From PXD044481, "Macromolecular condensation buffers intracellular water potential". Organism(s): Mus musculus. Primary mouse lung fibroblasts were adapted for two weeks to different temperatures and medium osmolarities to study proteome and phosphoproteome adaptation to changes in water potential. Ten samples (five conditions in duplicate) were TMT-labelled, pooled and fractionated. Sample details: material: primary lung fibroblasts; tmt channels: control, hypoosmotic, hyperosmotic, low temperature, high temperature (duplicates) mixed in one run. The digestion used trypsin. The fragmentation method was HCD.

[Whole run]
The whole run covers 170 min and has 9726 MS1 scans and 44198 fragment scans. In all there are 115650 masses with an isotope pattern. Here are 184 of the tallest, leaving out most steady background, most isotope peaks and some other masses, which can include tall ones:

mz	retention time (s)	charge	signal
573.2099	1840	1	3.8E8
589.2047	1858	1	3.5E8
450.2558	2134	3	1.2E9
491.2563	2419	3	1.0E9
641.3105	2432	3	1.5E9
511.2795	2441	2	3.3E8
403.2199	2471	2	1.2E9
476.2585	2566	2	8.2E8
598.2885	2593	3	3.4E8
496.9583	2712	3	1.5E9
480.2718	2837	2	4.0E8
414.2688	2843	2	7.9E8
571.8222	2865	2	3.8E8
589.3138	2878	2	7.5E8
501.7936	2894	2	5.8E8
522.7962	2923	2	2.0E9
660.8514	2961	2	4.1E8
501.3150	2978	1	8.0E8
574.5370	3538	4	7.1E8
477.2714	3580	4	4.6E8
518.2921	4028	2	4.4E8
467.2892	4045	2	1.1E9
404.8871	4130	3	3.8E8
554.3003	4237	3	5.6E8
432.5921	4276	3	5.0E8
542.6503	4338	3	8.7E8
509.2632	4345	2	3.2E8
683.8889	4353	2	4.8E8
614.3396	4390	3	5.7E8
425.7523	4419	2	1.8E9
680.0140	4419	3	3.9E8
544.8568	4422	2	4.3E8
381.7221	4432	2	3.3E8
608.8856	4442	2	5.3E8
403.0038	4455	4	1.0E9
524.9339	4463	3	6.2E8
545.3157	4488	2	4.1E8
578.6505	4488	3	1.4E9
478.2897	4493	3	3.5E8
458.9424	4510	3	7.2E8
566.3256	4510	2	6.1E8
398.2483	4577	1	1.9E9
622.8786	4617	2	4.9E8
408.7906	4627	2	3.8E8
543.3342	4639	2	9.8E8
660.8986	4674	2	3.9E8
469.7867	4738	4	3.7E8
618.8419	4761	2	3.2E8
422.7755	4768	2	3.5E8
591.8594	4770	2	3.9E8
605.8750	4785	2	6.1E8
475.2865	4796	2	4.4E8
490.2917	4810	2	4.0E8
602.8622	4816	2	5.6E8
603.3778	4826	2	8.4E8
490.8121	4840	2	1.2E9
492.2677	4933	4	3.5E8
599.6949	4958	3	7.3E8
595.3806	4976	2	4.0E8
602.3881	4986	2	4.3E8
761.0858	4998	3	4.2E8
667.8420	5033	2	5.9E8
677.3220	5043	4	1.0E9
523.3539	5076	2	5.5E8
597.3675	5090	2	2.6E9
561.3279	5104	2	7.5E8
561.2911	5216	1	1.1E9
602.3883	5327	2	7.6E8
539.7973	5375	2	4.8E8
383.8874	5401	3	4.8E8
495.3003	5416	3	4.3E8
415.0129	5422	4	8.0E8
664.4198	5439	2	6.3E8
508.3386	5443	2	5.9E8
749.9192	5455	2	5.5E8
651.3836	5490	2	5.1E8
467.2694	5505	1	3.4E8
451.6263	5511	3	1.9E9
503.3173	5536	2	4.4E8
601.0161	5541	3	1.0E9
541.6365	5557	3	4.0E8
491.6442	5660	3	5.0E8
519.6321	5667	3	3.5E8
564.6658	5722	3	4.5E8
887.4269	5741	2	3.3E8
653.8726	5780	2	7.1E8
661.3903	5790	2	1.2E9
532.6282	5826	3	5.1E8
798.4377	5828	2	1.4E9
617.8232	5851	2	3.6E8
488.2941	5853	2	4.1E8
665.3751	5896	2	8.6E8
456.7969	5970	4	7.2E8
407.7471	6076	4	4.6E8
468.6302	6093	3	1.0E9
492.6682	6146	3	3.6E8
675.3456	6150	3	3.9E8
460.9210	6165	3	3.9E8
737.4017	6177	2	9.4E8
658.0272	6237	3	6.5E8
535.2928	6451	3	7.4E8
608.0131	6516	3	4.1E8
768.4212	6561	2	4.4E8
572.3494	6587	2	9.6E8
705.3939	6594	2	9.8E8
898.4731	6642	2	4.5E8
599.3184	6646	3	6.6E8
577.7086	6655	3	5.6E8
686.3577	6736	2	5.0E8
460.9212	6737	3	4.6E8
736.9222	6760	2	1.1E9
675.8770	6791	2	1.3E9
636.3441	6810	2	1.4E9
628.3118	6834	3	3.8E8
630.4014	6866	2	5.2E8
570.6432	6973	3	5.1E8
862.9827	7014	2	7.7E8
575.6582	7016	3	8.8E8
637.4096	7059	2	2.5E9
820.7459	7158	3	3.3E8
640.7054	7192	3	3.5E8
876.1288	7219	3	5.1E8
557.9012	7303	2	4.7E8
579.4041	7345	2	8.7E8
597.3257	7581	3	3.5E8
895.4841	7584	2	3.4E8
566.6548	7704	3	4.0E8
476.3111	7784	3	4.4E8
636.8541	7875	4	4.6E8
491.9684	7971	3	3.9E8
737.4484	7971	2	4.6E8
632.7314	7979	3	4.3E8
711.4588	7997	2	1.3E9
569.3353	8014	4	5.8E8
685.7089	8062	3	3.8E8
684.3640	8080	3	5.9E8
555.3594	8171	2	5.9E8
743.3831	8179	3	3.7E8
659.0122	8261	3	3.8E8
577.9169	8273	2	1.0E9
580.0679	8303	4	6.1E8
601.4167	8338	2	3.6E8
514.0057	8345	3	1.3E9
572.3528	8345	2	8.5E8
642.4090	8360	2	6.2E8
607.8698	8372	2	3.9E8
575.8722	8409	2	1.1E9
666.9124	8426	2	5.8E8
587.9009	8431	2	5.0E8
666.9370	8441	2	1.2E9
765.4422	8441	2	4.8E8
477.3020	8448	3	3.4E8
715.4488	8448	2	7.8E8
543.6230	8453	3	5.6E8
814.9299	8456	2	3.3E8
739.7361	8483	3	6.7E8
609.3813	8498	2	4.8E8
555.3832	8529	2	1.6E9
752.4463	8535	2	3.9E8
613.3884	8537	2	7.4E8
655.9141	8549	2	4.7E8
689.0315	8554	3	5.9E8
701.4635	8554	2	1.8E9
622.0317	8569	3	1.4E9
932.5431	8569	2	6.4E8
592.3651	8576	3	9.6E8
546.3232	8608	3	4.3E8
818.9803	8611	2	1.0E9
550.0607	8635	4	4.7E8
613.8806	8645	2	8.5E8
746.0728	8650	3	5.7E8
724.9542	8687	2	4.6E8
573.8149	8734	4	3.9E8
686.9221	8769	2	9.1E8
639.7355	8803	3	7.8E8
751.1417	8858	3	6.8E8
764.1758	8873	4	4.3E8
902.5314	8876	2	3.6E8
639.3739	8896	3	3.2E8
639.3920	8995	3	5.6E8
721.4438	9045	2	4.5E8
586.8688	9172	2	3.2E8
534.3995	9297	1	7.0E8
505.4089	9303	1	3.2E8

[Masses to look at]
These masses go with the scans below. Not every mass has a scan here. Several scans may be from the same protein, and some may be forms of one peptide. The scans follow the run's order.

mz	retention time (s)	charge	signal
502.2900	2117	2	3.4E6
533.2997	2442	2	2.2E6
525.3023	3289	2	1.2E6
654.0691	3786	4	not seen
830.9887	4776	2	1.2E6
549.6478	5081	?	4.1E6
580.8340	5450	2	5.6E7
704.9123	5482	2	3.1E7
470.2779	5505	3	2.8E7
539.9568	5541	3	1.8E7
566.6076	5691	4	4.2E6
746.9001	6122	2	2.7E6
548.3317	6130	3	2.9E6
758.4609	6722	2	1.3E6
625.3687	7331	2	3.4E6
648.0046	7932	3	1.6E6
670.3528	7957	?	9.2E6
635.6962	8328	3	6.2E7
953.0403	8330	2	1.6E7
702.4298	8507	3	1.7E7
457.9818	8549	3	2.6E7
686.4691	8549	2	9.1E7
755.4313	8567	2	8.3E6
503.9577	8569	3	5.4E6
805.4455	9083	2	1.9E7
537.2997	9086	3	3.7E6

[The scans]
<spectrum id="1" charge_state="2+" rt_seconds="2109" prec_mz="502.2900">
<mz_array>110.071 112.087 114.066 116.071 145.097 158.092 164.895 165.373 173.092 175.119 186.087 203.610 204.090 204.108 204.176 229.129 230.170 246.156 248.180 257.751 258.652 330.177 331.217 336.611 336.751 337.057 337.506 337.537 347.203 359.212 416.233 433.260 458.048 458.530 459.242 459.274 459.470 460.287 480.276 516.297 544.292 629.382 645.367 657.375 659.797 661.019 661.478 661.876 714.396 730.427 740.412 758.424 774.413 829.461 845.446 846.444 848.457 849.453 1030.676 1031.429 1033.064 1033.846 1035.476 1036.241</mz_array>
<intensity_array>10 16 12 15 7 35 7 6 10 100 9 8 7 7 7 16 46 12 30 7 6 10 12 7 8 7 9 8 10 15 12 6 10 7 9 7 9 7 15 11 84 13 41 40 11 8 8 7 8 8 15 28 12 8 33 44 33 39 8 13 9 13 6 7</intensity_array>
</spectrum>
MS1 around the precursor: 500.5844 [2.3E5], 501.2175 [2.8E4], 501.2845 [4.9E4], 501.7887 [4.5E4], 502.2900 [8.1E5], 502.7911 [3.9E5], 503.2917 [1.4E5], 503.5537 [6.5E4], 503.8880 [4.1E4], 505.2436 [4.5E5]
Interpreted peaks:
175.12 → y1 +R
246.16 → y2 +A
347.20 → y3 +T
460.29 → y4 +L
645.37 → y6 +GQ
359.21 → b1 +(tmt)-E
416.23 → b2 +G
544.29 → b3 +Q
657.38 → b4 +L
758.42 → b5 +T
829.46 → b6 +A
158.09 → y1-NH3
229.13 → y2-NH3
330.18 → y3-NH3
740.41 → b5-H2O
331.22 → a1
516.30 → a3
629.38 → a4
730.43 → a5
145.10 → internal-TA-CO
173.09 → internal-TA
186.09 → internal-GQ
112.09 → R-NH3 immonium
230.17 → intact tag
Candidate: (tmt)-EGQLTAR, probability 99%
Protein: Protein O-glucosyltransferase 3 (Poglut3, G5E897)

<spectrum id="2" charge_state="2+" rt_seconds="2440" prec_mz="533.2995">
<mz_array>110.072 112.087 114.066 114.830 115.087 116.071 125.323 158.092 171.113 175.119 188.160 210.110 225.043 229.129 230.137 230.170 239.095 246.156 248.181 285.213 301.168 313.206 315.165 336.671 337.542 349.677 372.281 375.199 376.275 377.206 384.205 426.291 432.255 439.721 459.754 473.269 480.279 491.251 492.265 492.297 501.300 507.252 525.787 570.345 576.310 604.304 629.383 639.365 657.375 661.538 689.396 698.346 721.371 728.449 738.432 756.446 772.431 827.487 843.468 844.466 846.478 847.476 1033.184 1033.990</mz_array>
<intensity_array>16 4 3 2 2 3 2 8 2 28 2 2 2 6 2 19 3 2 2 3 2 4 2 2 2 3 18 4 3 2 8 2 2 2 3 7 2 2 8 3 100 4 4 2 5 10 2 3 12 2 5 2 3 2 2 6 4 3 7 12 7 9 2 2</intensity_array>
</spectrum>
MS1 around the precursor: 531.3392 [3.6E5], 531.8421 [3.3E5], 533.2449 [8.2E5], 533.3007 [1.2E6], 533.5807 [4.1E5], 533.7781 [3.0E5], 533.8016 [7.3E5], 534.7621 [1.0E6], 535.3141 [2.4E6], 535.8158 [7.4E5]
Interpreted peaks:
175.12 → y1 +R
246.16 → y2 +A
432.26 → y4 +SV
576.31 → y6 +GS
689.40 → y7 +I
377.21 → b1 +(tmt)-M(ox)
721.37 → b5
158.09 → y1-NH3
229.13 → y2-NH3
426.29 → b2-CH4SO
570.35 → b4-CH4SO
657.38 → b5-CH4SO
756.45 → b6-CH4SO
827.49 → b7-CH4SO
501.30 → precursor-CH4SO++
112.09 → R-NH3 immonium
230.17 → intact tag
Candidate: (tmt)-M(ox)IGSSVAR, probability 99%
Protein: Biogenesis of lysosome-related organelles complex 1 subunit 4 (Bloc1s4, Q8VED2)

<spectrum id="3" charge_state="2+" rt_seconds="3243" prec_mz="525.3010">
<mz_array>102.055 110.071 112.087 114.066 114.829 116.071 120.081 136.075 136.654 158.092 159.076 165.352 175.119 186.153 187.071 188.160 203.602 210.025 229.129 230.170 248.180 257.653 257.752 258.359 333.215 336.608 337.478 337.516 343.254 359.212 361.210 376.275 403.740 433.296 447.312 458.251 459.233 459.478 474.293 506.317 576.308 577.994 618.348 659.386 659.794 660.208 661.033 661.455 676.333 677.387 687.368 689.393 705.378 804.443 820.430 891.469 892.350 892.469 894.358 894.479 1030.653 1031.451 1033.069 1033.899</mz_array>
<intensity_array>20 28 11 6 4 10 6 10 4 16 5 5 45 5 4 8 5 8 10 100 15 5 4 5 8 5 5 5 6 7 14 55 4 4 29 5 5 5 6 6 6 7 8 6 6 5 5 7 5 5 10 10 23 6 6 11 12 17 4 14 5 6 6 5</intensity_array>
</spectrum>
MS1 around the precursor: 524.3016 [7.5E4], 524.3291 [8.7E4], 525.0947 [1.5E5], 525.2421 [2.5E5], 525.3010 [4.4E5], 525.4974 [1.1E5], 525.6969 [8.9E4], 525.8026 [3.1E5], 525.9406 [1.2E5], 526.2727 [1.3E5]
Relative to scan 2, this peptide measures about 16.00 Da lighter. The peaks in common include that scan's y1, y6 and y7. Moved by the same mass: that scan's b1 to 361.21, b5 to 705.38.
Interpreted peaks:
175.12 → y1 +R
576.31 → y6
689.39 → y7 +I
361.21 → b1 +(tmt)-M
474.29 → b2 +I
618.35 → b4 +GS
705.38 → b5 +S
804.44 → b6 +V
158.09 → y1-NH3
229.13 → y2-NH3
687.37 → b5-H2O
333.22 → a1
677.39 → a5
112.09 → R-NH3 immonium
230.17 → intact tag
Candidate: (tmt)-MIGSSVAR, probability 99%
Protein: Biogenesis of lysosome-related organelles complex 1 subunit 4 (Bloc1s4, Q8VED2)

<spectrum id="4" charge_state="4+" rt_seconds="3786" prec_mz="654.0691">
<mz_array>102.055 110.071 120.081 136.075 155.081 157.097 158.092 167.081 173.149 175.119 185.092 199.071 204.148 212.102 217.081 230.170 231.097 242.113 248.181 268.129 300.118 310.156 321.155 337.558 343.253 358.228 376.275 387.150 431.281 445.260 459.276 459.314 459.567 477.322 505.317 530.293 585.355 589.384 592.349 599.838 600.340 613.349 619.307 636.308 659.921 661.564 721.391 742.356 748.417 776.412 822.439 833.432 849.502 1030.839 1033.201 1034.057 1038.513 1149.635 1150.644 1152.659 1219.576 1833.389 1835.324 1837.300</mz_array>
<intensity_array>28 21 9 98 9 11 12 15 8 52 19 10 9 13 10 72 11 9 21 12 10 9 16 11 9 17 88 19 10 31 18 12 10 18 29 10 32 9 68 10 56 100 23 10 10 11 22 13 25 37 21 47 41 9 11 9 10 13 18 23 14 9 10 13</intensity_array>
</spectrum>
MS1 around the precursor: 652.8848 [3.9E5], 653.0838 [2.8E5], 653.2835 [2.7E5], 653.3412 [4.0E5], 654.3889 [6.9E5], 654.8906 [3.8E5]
Interpreted peaks:
376.28 → y1 +K(tmt)
505.32 → y2 +E
592.35 → y3 +S
721.39 → y4 +E
822.44 → y5 +T
1038.51 → y7 +SE
445.26 → b3 +(tmt)-TGG
613.35 → b5 +PA
776.41 → b6 +Y
833.43 → b7 +G
1219.58 → b11
585.36 → a5
748.42 → a6
212.10 → internal-GGP
242.11 → internal-GPS
300.12 → internal-SDP
387.15 → internal-PSSD
102.06 → E immonium
136.08 → Y immonium
230.17 → intact tag
Candidate: (tmt)-TGGPAYGPSSDPSTASETESEK(tmt), probability 99%
Protein: FMR1 autosomal homolog 2 (Fxr2, A0A991EKZ2)

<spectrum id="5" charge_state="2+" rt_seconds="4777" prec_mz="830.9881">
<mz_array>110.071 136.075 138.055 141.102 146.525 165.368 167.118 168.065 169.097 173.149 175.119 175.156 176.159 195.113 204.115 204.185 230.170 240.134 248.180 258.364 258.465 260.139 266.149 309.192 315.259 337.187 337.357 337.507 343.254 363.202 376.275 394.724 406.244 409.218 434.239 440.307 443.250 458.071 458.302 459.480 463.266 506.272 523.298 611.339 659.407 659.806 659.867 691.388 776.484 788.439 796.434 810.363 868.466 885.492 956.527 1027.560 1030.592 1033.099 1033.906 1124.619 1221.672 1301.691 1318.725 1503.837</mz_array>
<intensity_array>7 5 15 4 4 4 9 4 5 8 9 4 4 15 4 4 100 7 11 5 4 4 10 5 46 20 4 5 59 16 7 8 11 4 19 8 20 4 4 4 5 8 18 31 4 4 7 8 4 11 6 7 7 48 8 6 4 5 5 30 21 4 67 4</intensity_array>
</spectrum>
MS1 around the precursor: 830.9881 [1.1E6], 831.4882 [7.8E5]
Interpreted peaks:
175.12 → y1 +R
523.30 → y5
691.39 → y7 +PA
788.44 → y8 +P
394.72 → y8++
885.49 → y9 +P
443.25 → y9++
956.53 → y10 +A
1027.56 → y11 +A
1124.62 → y12 +P
1221.67 → y13 +P
611.34 → y13++
1318.73 → y14 +P
659.87 → y14++
343.25 → b1 +(tmt)-L
440.31 → b2 +P
776.48 → b6
409.22 → y4-NH3
506.27 → y5-NH3
868.47 → y9-NH3
1301.69 → y14-NH3
315.26 → a1
141.10 → internal-PA-CO
167.12 → internal-PP-CO
169.10 → internal-PA
195.11 → internal-PP
240.13 → internal-PAA
266.15 → internal-PPA
337.19 → internal-PPAA
363.20 → internal-PPPA
434.24 → internal-PPPAA
230.17 → intact tag
Candidate: (tmt)-LPPPAAPPPAPPPGR, probability 99%
Protein: FMR1 autosomal homolog 2 (Fxr2, A0A991EKZ2)

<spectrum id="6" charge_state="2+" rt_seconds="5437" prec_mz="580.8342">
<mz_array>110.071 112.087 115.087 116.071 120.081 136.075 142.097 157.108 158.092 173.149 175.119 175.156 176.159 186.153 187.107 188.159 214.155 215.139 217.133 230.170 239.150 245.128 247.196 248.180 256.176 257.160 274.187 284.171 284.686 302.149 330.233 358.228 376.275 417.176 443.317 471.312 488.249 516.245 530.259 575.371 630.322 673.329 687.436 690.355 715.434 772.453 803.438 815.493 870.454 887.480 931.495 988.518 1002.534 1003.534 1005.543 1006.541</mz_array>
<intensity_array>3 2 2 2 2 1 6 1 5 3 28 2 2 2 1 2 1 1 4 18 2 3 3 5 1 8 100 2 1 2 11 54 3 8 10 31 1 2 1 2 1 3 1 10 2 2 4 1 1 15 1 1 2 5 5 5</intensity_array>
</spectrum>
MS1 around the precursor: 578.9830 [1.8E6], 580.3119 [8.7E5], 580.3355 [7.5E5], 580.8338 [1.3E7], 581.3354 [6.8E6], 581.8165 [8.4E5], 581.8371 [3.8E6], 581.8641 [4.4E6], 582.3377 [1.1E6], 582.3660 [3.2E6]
Interpreted peaks:
175.12 → y1 +R
274.19 → y2 +V
690.36 → y6
803.44 → y7 +I
358.23 → b1 +(tmt)-Q
471.31 → b2 +I
715.43 → b4 +PF
772.45 → b5 +G
887.48 → b6 +D
157.11 → y1-H2O
158.09 → y1-NH3
256.18 → y2-H2O
257.16 → y2-NH3
673.33 → y6-NH3
870.45 → b6-NH3
330.23 → a1
443.32 → a2
687.44 → a4
217.13 → internal-PF-CO
245.13 → internal-PF
302.15 → internal-PFG
417.18 → internal-PFGD
516.25 → internal-PFGDV
112.09 → R-NH3 immonium
120.08 → F immonium
230.17 → intact tag
Candidate: (tmt)-QIPFGDVR, probability 99%
Protein: FMR1 autosomal homolog 2 (Fxr2, A0A991EKZ2)

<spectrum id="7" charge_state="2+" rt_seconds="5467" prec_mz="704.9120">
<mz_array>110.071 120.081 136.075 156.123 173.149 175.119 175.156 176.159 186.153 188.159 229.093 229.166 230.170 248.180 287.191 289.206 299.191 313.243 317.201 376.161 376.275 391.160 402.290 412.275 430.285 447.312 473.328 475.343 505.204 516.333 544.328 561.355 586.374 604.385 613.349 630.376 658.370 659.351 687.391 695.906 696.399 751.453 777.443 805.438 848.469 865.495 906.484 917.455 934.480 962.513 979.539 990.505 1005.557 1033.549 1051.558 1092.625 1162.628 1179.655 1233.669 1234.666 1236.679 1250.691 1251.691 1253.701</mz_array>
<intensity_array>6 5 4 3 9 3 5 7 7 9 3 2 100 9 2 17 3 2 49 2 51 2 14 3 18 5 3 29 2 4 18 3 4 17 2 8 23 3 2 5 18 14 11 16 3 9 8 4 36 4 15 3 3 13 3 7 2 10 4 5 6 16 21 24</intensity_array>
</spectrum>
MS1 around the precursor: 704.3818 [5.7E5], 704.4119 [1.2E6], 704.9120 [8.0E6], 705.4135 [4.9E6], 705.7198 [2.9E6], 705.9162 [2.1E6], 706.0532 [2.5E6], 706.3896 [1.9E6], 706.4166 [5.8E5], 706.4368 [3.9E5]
Interpreted peaks:
376.28 → y1 +K(tmt)
475.34 → y2 +V
604.39 → y3 +E
751.45 → y4 +F
865.50 → y5 +N
979.54 → y6 +N
1092.63 → y7 +I
317.20 → b1 +(tmt)-S
430.29 → b2 +I
544.33 → b3 +N
658.37 → b4 +N
805.44 → b5 +F
934.48 → b6 +E
1033.55 → b7 +V
586.37 → y3-H2O
848.47 → y5-NH3
962.51 → y6-NH3
412.28 → b2-H2O
917.46 → b6-NH3
289.21 → a1
402.29 → a2
516.33 → a3
630.38 → a4
777.44 → a5
906.48 → a6
1005.56 → a7
695.91 → precursor-H2O++
696.40 → precursor-NH3++
229.09 → internal-NN
376.16 → internal-NNF
391.16 → internal-NFE
505.20 → internal-NNFE
120.08 → F immonium
230.17 → intact tag
Candidate: (tmt)-SINNFEVK(tmt), probability 99%
Protein: Caspase-3 (Casp3, P70677)

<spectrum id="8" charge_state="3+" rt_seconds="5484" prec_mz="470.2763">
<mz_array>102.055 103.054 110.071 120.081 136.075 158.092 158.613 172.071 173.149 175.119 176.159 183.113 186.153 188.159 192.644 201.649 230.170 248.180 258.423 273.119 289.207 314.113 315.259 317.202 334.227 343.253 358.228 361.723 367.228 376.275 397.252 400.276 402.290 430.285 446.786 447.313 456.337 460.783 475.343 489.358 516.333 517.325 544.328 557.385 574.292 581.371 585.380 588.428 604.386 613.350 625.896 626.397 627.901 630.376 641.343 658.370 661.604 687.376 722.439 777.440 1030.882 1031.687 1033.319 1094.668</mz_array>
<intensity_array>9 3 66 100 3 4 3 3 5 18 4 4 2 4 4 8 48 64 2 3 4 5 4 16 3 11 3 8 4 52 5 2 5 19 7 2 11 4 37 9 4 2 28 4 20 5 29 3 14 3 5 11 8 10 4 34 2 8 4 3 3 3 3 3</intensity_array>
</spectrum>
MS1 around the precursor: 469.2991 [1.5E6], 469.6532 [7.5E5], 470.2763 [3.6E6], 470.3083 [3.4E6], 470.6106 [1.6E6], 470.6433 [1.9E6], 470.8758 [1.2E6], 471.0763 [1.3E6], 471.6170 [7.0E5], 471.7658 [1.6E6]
Same neutral mass as scan 7, in a different charge state and at about the same time. Shared peaks include scan 7's b1, b2, b3, b4, y1, y2 and y3.
Interpreted peaks:
376.28 → y1 +K(tmt)
475.34 → y2 +V
604.39 → y3 +E
317.20 → b1 +(tmt)-S
430.29 → b2 +I
544.33 → b3 +N
658.37 → b4 +N
367.23 → y4-H2O++
641.34 → b4-NH3
289.21 → a1
402.29 → a2
516.33 → a3
630.38 → a4
102.06 → E immonium
120.08 → F immonium
230.17 → intact tag
Candidate: (tmt)-SINNFEVK(tmt), probability 99%
Protein: Caspase-3 (Casp3, P70677)

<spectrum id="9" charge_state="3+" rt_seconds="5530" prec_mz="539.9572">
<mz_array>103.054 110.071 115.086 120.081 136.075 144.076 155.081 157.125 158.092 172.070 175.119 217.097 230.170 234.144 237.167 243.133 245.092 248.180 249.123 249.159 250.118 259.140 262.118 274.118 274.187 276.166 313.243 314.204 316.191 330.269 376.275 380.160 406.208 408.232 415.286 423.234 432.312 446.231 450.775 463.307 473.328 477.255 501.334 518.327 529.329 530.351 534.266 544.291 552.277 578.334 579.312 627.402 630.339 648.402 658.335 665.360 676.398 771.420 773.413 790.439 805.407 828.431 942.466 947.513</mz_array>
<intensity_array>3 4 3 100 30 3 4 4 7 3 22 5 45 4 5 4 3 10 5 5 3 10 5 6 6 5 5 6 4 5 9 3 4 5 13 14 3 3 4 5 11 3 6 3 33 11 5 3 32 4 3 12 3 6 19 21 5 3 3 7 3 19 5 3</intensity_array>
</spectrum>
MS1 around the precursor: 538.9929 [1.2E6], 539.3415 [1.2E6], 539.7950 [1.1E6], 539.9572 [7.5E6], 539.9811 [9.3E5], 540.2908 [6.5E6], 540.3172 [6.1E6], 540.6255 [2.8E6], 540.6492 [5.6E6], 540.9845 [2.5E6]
Interpreted peaks:
175.12 → y1 +R
276.17 → y2 +T
423.23 → y3 +F
552.28 → y4 +E
665.36 → y5 +I
828.43 → y6 +Y
942.47 → y7 +N
415.29 → b2 +K(tmt)G
529.33 → b3 +N
676.40 → b4 +F
790.44 → b5 +N
477.26 → b6++ +Y
158.09 → y1-NH3
259.14 → y2-NH3
406.21 → y3-NH3
534.27 → y4-H2O
773.41 → b5-NH3
330.27 → a1
501.33 → a3
648.40 → a4
144.08 → internal-GN-CO
172.07 → internal-GN
243.13 → internal-IE
249.12 → internal-FT
262.12 → internal-NF
120.08 → F immonium
136.08 → Y immonium
230.17 → intact tag
Candidate: K(tmt)GNFNYIEFTR, probability 85% / (tmt)-KGNFNYIEFTR, probability 15%
Same sequence; the site is what is uncertain.
Protein: Myosin regulatory light chain 12B (Myl12b, Q3THE2)

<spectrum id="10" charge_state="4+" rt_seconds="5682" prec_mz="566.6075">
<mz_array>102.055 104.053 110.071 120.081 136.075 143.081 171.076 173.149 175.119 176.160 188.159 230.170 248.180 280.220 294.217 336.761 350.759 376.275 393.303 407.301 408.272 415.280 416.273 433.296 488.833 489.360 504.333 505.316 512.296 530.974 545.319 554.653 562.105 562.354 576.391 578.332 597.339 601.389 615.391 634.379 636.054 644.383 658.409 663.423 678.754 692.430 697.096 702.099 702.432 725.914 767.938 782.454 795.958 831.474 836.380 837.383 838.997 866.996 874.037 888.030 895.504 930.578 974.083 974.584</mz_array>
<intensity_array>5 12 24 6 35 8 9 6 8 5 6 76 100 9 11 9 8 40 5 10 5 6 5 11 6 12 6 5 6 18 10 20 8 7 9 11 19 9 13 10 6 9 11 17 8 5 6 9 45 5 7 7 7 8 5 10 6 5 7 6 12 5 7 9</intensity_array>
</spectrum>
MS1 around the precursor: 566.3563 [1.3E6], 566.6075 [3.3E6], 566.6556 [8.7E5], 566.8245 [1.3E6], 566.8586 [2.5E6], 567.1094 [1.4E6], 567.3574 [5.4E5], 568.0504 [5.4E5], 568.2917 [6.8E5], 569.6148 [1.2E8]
Interpreted peaks:
376.28 → y1 +K(tmt)
489.36 → y2 +L
576.39 → y3 +S
663.42 → y4 +S
644.38 → y10++
725.91 → y11++ +Y
782.45 → y12++ +L
839.00 → y13++ +L
294.22 → b1++ +(tmt)-K(tmt)
350.76 → b2++ +L
407.30 → b3++ +L
488.83 → b4++ +Y
416.27 → b6+++ +NR
888.03 → b12++
615.39 → b6-NH3++
692.43 → b8-NH3++
562.11 → precursor-H2O++++
562.35 → precursor-NH3++++
136.08 → Y immonium
230.17 → intact tag
Candidate: (tmt)-K(tmt)LLYNRPGTVSSLK(tmt), probability 99%
Protein: Protein DEK (Dek, Q7TNV0)

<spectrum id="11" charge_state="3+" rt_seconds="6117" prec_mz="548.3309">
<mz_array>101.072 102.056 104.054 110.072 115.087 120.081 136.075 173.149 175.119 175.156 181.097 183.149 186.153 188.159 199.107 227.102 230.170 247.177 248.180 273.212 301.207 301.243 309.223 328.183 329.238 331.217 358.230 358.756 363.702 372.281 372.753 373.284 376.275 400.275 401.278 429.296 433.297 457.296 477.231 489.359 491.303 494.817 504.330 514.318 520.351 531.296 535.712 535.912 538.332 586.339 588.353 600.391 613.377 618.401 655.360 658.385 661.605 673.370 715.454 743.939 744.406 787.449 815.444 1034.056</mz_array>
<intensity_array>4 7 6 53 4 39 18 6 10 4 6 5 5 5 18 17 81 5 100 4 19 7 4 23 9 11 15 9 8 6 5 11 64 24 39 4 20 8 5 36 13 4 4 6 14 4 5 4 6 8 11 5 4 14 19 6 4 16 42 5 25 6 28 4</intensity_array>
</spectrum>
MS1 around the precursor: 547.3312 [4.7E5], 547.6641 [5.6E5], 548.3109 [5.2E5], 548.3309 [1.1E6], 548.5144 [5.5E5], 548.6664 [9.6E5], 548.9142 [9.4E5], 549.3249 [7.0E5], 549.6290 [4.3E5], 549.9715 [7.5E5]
Interpreted peaks:
376.28 → y1 +K(tmt)
489.36 → y2 +L
618.40 → y3 +E
715.45 → y4 +P
358.23 → y4++
331.22 → b1 +(tmt)-T
586.34 → b4 +PSA
673.37 → b5 +S
744.41 → b6 +A
815.44 → b7 +A
600.39 → y3-H2O
655.36 → b5-H2O
400.28 → a2
787.45 → a7
102.06 → E immonium
230.17 → intact tag
Candidate: (tmt)-TPSASAALPELK(tmt), probability 99%
Protein: Nicotinamide/nicotinic acid mononucleotide adenylyltransferase 3 (Nmnat3, Q99JR6)

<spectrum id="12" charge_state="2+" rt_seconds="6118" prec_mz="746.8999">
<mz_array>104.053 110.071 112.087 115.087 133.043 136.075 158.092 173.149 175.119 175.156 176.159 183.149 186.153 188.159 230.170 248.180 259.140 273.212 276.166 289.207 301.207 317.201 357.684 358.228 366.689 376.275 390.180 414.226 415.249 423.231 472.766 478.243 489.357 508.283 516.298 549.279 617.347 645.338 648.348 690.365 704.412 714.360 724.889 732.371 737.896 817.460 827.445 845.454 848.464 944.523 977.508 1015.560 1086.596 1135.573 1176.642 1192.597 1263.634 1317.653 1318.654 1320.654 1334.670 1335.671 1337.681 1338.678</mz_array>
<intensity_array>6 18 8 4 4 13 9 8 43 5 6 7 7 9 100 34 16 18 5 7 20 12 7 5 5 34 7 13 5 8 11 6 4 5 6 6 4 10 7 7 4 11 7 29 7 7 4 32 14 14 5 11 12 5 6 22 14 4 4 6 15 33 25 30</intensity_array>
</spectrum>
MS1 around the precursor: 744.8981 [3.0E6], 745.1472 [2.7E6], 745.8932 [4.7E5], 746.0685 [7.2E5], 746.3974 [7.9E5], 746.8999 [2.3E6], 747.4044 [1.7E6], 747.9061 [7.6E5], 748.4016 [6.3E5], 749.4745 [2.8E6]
Interpreted peaks:
175.12 → y1 +R
276.17 → y2 +T
478.24 → y4 +AM
549.28 → y5 +A
648.35 → y6 +V
848.46 → y8 +SI
977.51 → y9 +E
1135.57 → y11 +GT
1192.60 → y12 +G
301.21 → b1 +(tmt)-A
358.23 → b2 +G
415.25 → b3 +G
516.30 → b4 +T
645.34 → b5 +E
732.37 → b6 +S
845.45 → b7 +I
944.52 → b8 +V
1015.56 → b9 +A
1086.60 → b10 +A
158.09 → y1-NH3
259.14 → y2-NH3
390.18 → y3-NH3
714.36 → b6-H2O
827.45 → b7-H2O
273.21 → a1
617.35 → a5
817.46 → a7
737.90 → precursor-H2O++
104.05 → M immonium
112.09 → R-NH3 immonium
230.17 → intact tag
Candidate: (tmt)-AGGTESIVAAMTR, probability 99%
Protein: Armadillo repeat-containing protein 6 (Armc6, Q8BNU0)

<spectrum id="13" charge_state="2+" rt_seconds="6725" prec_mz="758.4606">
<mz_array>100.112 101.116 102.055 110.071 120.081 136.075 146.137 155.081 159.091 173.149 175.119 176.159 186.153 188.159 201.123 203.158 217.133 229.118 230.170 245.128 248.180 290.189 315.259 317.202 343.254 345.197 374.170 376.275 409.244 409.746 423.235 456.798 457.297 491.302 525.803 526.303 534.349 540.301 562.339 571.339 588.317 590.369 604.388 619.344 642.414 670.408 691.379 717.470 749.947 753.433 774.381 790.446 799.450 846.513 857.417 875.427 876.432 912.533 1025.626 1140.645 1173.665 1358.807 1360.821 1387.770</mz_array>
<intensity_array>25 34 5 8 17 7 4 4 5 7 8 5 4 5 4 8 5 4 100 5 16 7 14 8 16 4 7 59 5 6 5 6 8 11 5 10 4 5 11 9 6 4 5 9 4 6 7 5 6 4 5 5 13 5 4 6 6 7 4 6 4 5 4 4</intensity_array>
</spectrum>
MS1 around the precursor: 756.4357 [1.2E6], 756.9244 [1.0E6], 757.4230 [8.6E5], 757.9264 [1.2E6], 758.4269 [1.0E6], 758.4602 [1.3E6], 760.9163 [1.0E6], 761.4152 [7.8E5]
Interpreted peaks:
376.28 → y1 +K(tmt)
491.30 → y2 +D
604.39 → y3 +L
717.47 → y4 +L
846.51 → y5 +E
1173.67 → y8 +NNV
343.25 → b1 +(tmt)-I
457.30 → b2 +N
571.34 → b3 +N
670.41 → b4 +V
799.45 → b5 +E
912.53 → b6 +L
1025.63 → b7 +L
1140.65 → b8 +D
315.26 → a1
642.41 → a4
749.95 → precursor-NH3++
102.06 → E immonium
230.17 → intact tag
Candidate: (tmt)-INNVELLDK(tmt), probability 99%
Protein: Partitioning defective 3 homolog B (Pard3b, Q9CSB4)

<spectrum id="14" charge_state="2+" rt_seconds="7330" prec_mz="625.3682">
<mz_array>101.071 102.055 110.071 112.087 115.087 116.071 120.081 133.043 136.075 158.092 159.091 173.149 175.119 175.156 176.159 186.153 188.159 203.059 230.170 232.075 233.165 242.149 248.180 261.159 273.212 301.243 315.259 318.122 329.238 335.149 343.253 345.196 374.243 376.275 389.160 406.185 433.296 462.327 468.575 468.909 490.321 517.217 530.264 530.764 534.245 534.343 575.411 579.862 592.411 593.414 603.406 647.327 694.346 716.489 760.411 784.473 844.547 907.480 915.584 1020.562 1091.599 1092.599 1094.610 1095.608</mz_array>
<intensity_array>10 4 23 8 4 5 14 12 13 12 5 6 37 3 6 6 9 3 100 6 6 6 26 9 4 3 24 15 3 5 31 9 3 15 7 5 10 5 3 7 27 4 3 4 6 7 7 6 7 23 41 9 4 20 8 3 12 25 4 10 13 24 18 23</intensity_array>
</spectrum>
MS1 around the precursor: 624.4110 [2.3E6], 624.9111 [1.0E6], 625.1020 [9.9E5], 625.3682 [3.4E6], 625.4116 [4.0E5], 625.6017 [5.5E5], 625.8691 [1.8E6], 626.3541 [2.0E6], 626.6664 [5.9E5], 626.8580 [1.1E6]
Interpreted peaks:
175.12 → y1 +R
335.15 → y2 +C(cam)
406.19 → y3 +A
534.25 → y4 +Q
647.33 → y5 +I
760.41 → y6 +I
907.48 → y7 +F
343.25 → b1 +(tmt)-L
490.32 → b2 +F
603.41 → b3 +I
716.49 → b4 +I
844.55 → b5 +Q
915.58 → b6 +A
158.09 → y1-NH3
318.12 → y2-NH3
389.16 → y3-NH3
517.22 → y4-NH3
315.26 → a1
462.33 → a2
575.41 → a3
232.08 → internal-AC(cam)
233.17 → internal-FI-CO
242.15 → internal-IQ
261.16 → internal-FI
374.24 → internal-FII
101.07 → Q immonium
112.09 → R-NH3 immonium
120.08 → F immonium
133.04 → C(cam) immonium
230.17 → intact tag
Candidate: (tmt)-LFIIQAC(cam)R, probability 65% / (tmt)-IFIIQAC(cam)R, probability 30%
Mass alone cannot separate the I and L versions.
Protein: Caspase-3 (Casp3, P70677) (or a close relative)

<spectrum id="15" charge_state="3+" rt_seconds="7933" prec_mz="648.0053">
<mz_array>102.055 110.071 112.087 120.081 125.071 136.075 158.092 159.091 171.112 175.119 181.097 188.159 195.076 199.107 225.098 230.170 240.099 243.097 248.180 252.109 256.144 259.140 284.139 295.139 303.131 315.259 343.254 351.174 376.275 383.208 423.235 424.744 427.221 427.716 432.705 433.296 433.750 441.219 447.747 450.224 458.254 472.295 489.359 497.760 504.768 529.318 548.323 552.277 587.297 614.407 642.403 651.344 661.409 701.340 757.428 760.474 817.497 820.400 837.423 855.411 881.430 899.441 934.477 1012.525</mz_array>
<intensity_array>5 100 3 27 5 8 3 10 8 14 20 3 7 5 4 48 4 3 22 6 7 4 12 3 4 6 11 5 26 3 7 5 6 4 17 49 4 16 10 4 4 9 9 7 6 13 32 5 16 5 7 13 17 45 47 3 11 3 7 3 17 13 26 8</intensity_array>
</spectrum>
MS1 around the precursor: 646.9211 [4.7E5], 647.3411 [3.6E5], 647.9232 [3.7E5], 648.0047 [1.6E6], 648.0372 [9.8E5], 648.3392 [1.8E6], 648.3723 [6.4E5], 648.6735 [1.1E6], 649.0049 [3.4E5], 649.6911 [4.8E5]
Interpreted peaks:
175.12 → y1 +R
423.24 → y3 +FT
552.28 → y4 +E
651.34 → y5 +V
837.42 → y6 +W
934.48 → y7 +P
343.25 → b1 +(tmt)-L
472.30 → b2 +E
529.32 → b3 +G
642.40 → b4 +I
757.43 → b5 +D
447.75 → b6++ +H
504.77 → b7++ +N
158.09 → y1-NH3
259.14 → y2-NH3
820.40 → y6-NH3
315.26 → a1
614.41 → a4
383.21 → internal-PWV
102.06 → E immonium
110.07 → H immonium
112.09 → R-NH3 immonium
120.08 → F immonium
159.09 → W immonium
230.17 → intact tag
Candidate: (tmt)-LEGIDHNPWVEFTR, probability 99%
Protein: Kynurenine--oxoglutarate transaminase 1 (Kyat1, Q8BTY1)

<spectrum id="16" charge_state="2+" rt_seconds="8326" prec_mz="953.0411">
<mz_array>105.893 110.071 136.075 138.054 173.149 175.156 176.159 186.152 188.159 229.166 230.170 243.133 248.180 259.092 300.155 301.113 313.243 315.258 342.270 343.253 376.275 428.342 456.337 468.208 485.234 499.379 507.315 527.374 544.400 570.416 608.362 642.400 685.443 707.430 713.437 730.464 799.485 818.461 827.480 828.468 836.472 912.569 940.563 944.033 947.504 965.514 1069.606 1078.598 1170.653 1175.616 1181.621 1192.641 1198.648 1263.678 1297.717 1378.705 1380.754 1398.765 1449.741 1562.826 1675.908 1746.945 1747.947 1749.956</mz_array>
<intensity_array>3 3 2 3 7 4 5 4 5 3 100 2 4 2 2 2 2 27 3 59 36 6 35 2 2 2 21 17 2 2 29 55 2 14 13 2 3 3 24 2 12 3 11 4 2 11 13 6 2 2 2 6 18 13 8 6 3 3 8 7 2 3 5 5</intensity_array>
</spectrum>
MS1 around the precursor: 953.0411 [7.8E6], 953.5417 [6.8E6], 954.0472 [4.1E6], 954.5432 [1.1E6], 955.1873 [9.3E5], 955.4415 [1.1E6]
Interpreted peaks:
376.28 → y1 +K(tmt)
507.32 → y2 +M
608.36 → y3 +T
707.43 → y4 +V
836.47 → y5 +E
965.51 → y6 +E
1078.60 → y7 +L
1192.64 → y8 +N
1263.68 → y9 +A
1378.71 → y10 +D
1449.74 → y11 +A
1562.83 → y12 +L
343.25 → b1 +(tmt)-L
456.34 → b2 +L
527.37 → b3 +A
642.40 → b4 +D
713.44 → b5 +A
827.48 → b6 +N
940.56 → b7 +L
1069.61 → b8 +E
1198.65 → b9 +E
1297.72 → b10 +V
1398.77 → b11 +T
818.46 → y5-H2O
947.50 → y6-H2O
1175.62 → y8-NH3
1181.62 → b9-NH3
1380.75 → b11-H2O
315.26 → a1
428.34 → a2
499.38 → a3
685.44 → a5
799.49 → a6
912.57 → a7
1170.65 → a9
944.03 → precursor-H2O++
243.13 → internal-LE
259.09 → internal-EE
300.16 → internal-LAD
301.11 → internal-DAN
230.17 → intact tag
Candidate: (tmt)-LLADANLEEVTMK(tmt), probability 99%
Protein: Protein DEK (Dek, Q7TNV0)

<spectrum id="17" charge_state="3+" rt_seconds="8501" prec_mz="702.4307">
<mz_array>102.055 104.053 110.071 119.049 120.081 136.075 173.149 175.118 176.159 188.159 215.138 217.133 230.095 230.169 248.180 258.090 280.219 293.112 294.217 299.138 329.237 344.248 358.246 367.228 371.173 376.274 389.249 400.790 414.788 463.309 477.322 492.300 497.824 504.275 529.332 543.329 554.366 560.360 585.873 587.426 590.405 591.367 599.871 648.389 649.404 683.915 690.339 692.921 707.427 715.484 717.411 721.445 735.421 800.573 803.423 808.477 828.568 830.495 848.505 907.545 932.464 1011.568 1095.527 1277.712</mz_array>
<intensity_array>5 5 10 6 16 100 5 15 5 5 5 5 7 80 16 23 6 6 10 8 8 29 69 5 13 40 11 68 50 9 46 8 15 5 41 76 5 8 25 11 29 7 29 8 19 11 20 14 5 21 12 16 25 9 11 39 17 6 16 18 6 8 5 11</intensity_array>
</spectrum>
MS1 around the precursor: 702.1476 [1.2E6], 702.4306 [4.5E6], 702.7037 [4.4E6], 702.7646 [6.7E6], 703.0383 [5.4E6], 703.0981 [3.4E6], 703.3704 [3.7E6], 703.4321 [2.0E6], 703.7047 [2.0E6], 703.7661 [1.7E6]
Interpreted peaks:
376.27 → y1 +K(tmt)
477.32 → y2 +T
590.41 → y3 +L
721.45 → y4 +M
808.48 → y5 +S
907.55 → y6 +V
1277.71 → y9 +PC(cam)I
587.43 → b1 +(tmt)-K(tmt)
294.22 → b1++
715.48 → b2 +Q
358.25 → b2++
828.57 → b3 +I
414.79 → b3++
463.31 → b4++ +P
543.33 → b5++ +C(cam)
599.87 → b6++ +I
649.40 → b7++ +V
692.92 → b8++ +S
683.92 → b8-H2O++
800.57 → a3
215.14 → internal-LT
230.10 → internal-PC(cam)-CO
258.09 → internal-PC(cam)
371.17 → internal-IPC(cam)
104.05 → M immonium
230.17 → intact tag
Candidate: (tmt)-K(tmt)QIPC(cam)IVSMLTK(tmt), probability 99%
Protein: Caspase-3 (Casp3, P70677)

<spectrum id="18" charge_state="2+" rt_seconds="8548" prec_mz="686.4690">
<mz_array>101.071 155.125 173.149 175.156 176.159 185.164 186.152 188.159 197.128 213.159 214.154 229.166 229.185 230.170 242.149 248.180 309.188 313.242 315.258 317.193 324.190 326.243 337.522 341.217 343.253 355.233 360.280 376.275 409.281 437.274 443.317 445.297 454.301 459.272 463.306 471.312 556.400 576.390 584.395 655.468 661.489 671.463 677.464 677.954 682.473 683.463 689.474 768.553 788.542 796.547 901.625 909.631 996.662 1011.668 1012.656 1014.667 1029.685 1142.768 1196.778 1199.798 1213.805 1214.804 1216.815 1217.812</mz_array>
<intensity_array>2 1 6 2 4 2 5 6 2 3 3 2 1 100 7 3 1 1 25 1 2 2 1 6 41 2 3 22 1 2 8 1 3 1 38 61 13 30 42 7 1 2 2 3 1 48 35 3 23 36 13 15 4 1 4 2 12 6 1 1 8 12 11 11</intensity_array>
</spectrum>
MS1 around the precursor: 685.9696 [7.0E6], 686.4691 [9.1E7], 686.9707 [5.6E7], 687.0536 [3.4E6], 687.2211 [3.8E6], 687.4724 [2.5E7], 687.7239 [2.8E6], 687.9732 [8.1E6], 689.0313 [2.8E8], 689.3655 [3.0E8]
Interpreted peaks:
376.28 → y1 +K(tmt)
463.31 → y2 +S
576.39 → y3 +L
689.47 → y4 +L
788.54 → y5 +V
901.63 → y6 +L
1029.69 → y7 +Q
343.25 → b1 +(tmt)-L
471.31 → b2 +Q
584.40 → b3 +L
683.46 → b4 +V
796.55 → b5 +L
909.63 → b6 +L
996.66 → b7 +S
445.30 → y2-H2O
671.46 → y4-H2O
1011.67 → y7-H2O
1012.66 → y7-NH3
315.26 → a1
443.32 → a2
556.40 → a3
655.47 → a4
768.55 → a5
677.46 → precursor-H2O++
677.95 → precursor-NH3++
185.16 → internal-LV-CO
213.16 → internal-LV
214.15 → internal-QL-CO
242.15 → internal-QL
326.24 → internal-LVL
341.22 → internal-QLV
454.30 → internal-QLVL
101.07 → Q immonium
230.17 → intact tag
Candidate: (tmt)-LQLVLLSK(tmt), probability 99%
Protein: Protein O-glucosyltransferase 3 (Poglut3, G5E897)

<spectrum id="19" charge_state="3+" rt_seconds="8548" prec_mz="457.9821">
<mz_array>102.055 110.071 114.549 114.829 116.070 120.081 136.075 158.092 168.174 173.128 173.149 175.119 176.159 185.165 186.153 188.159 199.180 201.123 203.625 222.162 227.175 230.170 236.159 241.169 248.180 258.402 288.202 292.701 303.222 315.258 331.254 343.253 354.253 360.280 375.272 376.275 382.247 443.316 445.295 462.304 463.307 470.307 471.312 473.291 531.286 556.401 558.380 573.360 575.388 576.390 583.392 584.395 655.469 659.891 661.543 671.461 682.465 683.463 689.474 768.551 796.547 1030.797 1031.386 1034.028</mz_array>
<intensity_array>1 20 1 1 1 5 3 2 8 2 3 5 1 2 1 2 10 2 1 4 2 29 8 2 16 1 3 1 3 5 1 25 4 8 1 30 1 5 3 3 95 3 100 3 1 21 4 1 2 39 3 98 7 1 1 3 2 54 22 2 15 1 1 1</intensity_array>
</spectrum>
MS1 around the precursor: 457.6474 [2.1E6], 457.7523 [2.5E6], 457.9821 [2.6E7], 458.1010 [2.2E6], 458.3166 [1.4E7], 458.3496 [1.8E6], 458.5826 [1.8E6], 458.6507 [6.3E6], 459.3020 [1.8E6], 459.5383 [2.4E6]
The same neutral mass as scan 18, in a different charge state and at about the same time. Shared peaks include scan 18's b2, b3, b4, b5, y1, y2, y3 and y4.
Interpreted peaks:
376.28 → y1 +K(tmt)
463.31 → y2 +S
576.39 → y3 +L
689.47 → y4 +L
343.25 → b1 +(tmt)-L
471.31 → b2 +Q
584.40 → b3 +L
683.46 → b4 +V
796.55 → b5 +L
445.30 → y2-H2O
558.38 → y3-H2O
671.46 → y4-H2O
315.26 → a1
443.32 → a2
556.40 → a3
655.47 → a4
768.55 → a5
173.13 → internal-LS-CO
199.18 → internal-LL-CO
201.12 → internal-LS
227.18 → internal-LL
230.17 → intact tag
Candidate: (tmt)-LQLVLLSK(tmt), probability 99%
Protein: Protein O-glucosyltransferase 3 (Poglut3, G5E897)

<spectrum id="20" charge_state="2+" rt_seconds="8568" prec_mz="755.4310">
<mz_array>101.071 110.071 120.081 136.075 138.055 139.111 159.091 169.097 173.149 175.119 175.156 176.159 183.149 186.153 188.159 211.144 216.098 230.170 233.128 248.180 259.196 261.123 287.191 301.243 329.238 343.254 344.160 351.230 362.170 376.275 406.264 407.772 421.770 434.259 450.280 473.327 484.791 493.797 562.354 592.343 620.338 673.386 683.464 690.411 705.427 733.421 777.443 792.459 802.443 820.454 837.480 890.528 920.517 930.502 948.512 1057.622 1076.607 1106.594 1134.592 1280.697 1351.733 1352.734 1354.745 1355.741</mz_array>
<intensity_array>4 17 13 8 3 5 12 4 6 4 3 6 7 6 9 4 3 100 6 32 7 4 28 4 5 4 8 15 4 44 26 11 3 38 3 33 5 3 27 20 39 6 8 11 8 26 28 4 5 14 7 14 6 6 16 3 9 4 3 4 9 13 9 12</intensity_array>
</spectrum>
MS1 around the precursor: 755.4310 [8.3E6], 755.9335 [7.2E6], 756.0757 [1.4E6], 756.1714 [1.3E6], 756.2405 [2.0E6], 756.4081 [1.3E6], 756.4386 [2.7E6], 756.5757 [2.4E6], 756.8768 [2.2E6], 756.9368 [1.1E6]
Interpreted peaks:
376.28 → y1 +K(tmt)
562.35 → y2 +W
690.41 → y3 +Q
777.44 → y4 +S
890.53 → y5 +L
1076.61 → y6 +W
287.19 → b1 +(tmt)-G
434.26 → b2 +F
620.34 → b3 +W
733.42 → b4 +L
820.45 → b5 +S
948.51 → b6 +Q
1134.59 → b7 +W
673.39 → y3-NH3
802.44 → b5-H2O
930.50 → b6-H2O
259.20 → a1
406.26 → a2
592.34 → a3
705.43 → a4
792.46 → a5
920.52 → a6
1106.59 → a7
216.10 → internal-SQ
101.07 → Q immonium
120.08 → F immonium
159.09 → W immonium
230.17 → intact tag
Candidate: (tmt)-GFWLSQWK(tmt), probability 99%
Protein: Enoyl-[acyl-carrier-protein] reductase, mitochondrial (Mecr, Q9DCS3)

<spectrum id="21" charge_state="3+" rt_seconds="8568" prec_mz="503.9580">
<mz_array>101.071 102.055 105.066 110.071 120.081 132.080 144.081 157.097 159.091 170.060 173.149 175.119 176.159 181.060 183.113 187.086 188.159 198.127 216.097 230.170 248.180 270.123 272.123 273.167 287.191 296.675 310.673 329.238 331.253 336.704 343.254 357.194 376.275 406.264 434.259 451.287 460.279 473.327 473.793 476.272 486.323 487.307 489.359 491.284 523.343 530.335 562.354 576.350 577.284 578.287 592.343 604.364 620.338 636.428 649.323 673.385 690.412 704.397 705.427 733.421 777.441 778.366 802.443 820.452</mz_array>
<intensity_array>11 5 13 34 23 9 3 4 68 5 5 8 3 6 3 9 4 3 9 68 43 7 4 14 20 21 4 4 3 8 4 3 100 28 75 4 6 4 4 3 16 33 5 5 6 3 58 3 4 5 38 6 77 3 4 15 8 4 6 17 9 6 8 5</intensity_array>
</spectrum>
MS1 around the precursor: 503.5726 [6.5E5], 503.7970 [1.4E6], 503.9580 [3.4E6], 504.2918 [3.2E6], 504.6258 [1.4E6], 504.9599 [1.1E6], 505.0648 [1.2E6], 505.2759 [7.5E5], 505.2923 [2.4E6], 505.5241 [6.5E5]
The same neutral mass as scan 20, in a different charge state and at about the same time. Recurring here: that scan's b2, b3, b4, b5, y1, y2, y3 and y4.
Interpreted peaks:
376.28 → y1 +K(tmt)
562.35 → y2 +W
690.41 → y3 +Q
777.44 → y4 +S
287.19 → b1 +(tmt)-G
434.26 → b2 +F
620.34 → b3 +W
733.42 → b4 +L
820.45 → b5 +S
273.17 → y2-NH3++
673.39 → y3-NH3
802.44 → b5-H2O
406.26 → a2
592.34 → a3
705.43 → a4
216.10 → internal-SQ
101.07 → Q immonium
120.08 → F immonium
159.09 → W immonium
230.17 → intact tag
Candidate: (tmt)-GFWLSQWK(tmt), probability 99%
Protein: Enoyl-[acyl-carrier-protein] reductase, mitochondrial (Mecr, Q9DCS3)

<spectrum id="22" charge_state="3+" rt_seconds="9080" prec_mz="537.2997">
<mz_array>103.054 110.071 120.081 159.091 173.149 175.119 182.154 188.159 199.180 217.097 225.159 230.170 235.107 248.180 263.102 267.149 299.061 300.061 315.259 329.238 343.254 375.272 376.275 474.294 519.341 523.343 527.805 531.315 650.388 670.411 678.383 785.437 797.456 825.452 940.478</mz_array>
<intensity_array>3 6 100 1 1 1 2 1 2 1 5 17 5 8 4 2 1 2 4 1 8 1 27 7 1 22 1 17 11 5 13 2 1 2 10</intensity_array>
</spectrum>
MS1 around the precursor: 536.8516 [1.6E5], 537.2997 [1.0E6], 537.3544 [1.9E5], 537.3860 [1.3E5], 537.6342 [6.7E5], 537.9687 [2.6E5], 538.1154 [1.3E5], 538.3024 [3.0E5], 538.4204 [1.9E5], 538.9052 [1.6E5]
Interpreted peaks:
376.28 → y1 +K(tmt)
523.34 → y2 +F
670.41 → y3 +F
785.44 → y4 +D
343.25 → b1 +(tmt)-L
474.29 → b2 +M
531.32 → b3 +G
678.38 → b4 +F
825.45 → b5 +F
940.48 → b6 +D
315.26 → a1
650.39 → a4
797.46 → a5
235.11 → internal-FD-CO
263.10 → internal-FD
120.08 → F immonium
230.17 → intact tag
Candidate: (tmt)-LMGFFDFFK(tmt), probability 99%
Protein: Protein O-glucosyltransferase 3 (Poglut3, G5E897)

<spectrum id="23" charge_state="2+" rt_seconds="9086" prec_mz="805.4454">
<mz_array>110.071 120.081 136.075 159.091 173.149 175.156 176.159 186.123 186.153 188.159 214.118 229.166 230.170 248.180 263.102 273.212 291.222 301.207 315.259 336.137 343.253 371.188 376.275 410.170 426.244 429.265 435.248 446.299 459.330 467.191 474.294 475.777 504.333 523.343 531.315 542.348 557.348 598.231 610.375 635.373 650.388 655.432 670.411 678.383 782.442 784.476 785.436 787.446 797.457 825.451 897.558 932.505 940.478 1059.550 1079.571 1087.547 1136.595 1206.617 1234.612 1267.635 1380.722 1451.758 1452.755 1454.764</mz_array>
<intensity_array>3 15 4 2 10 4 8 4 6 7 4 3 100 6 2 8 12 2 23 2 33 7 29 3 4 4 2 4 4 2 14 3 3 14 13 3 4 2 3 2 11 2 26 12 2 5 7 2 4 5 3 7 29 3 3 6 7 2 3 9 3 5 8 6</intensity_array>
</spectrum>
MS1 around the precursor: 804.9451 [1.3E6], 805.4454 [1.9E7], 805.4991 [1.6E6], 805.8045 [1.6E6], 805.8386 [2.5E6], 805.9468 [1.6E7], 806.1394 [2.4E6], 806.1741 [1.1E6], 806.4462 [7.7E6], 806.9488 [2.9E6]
Same neutral mass as scan 22, in a different charge state and at about the same time. Shared peaks include scan 22's b3, b4, b5, b6, y1, y2, y3 and y4.
Interpreted peaks:
376.28 → y1 +K(tmt)
523.34 → y2 +F
670.41 → y3 +F
785.44 → y4 +D
932.51 → y5 +F
1079.57 → y6 +F
1136.60 → y7 +G
1267.64 → y8 +M
343.25 → b1 +(tmt)-L
474.29 → b2 +M
531.32 → b3 +G
678.38 → b4 +F
825.45 → b5 +F
940.48 → b6 +D
1087.55 → b7 +F
1234.61 → b8 +F
315.26 → a1
446.30 → a2
650.39 → a4
797.46 → a5
1059.55 → a7
1206.62 → a8
263.10 → internal-FD
336.14 → internal-MGF
410.17 → internal-FFD
467.19 → internal-GFFD
120.08 → F immonium
230.17 → intact tag
Candidate: (tmt)-LMGFFDFFK(tmt), probability 99%
Protein: Protein O-glucosyltransferase 3 (Poglut3, G5E897)

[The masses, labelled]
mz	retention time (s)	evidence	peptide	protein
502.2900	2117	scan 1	(tmt)-EGQLTAR	Poglut3
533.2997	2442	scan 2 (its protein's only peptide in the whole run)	(tmt)-M(ox)IGSSVAR	Bloc1s4 (rests on one peptide)
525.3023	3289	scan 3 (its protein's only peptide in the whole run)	(tmt)-MIGSSVAR	Bloc1s4 (rests on one peptide)
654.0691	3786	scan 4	(tmt)-TGGPAYGPSSDPSTASETESEK(tmt)	Fxr2
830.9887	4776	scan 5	(tmt)-LPPPAAPPPAPPPGR	Fxr2
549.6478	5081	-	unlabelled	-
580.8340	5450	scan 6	(tmt)-QIPFGDVR	Fxr2
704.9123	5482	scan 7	(tmt)-SINNFEVK(tmt)	Casp3
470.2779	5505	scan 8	(tmt)-SINNFEVK(tmt)	Casp3
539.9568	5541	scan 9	K(tmt)GNFNYIEFTR (site uncertain)	Myl12b
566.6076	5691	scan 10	(tmt)-K(tmt)LLYNRPGTVSSLK(tmt)	Dek
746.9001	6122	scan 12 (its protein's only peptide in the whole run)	(tmt)-AGGTESIVAAMTR	Armc6 (rests on one peptide)
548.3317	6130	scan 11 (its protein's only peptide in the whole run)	(tmt)-TPSASAALPELK(tmt)	Nmnat3 (rests on one peptide)
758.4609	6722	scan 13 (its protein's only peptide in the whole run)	(tmt)-INNVELLDK(tmt)	Pard3b (rests on one peptide)
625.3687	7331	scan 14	(tmt)-LFIIQAC(cam)R (I or L uncertain)	Casp3 (or a close relative)
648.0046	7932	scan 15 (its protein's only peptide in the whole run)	(tmt)-LEGIDHNPWVEFTR	Kyat1 (rests on one peptide)
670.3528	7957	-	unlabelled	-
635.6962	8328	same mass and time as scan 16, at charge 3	(tmt)-LLADANLEEVTMK(tmt)	Dek
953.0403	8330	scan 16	(tmt)-LLADANLEEVTMK(tmt)	Dek
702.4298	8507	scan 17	(tmt)-K(tmt)QIPC(cam)IVSMLTK(tmt)	Casp3
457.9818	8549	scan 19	(tmt)-LQLVLLSK(tmt)	Poglut3
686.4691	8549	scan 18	(tmt)-LQLVLLSK(tmt)	Poglut3
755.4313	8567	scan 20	(tmt)-GFWLSQWK(tmt)	Mecr
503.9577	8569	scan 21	(tmt)-GFWLSQWK(tmt)	Mecr
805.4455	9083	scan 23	(tmt)-LMGFFDFFK(tmt)	Poglut3
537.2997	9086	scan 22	(tmt)-LMGFFDFFK(tmt)	Poglut3

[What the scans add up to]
- Scans 1, 18, 19, 22 and 23: 3 peptides of Protein O-glucosyltransferase 3 (Poglut3, G5E897). These scans cover residues 319-326, 354-362 and 439-445 of its 503 residues.
- Scans 4, 5 and 6: 3 peptides of FMR1 autosomal homolog 2 (Fxr2, A0A991EKZ2). These scans cover residues 35-49, 126-133 and 515-536 of its 749 residues.
- Scans 7, 8, 14 and 17: 3 peptides of Caspase-3 (Casp3, P70677). These scans cover residues 12-19, 157-164 and 260-271 of its 277 residues. 1 of the peptides could also come from a close relative.
- Scans 10 and 16: 2 peptides of Protein DEK (Dek, Q7TNV0). These scans cover residues 115-128 and 337-349 of its 380 residues.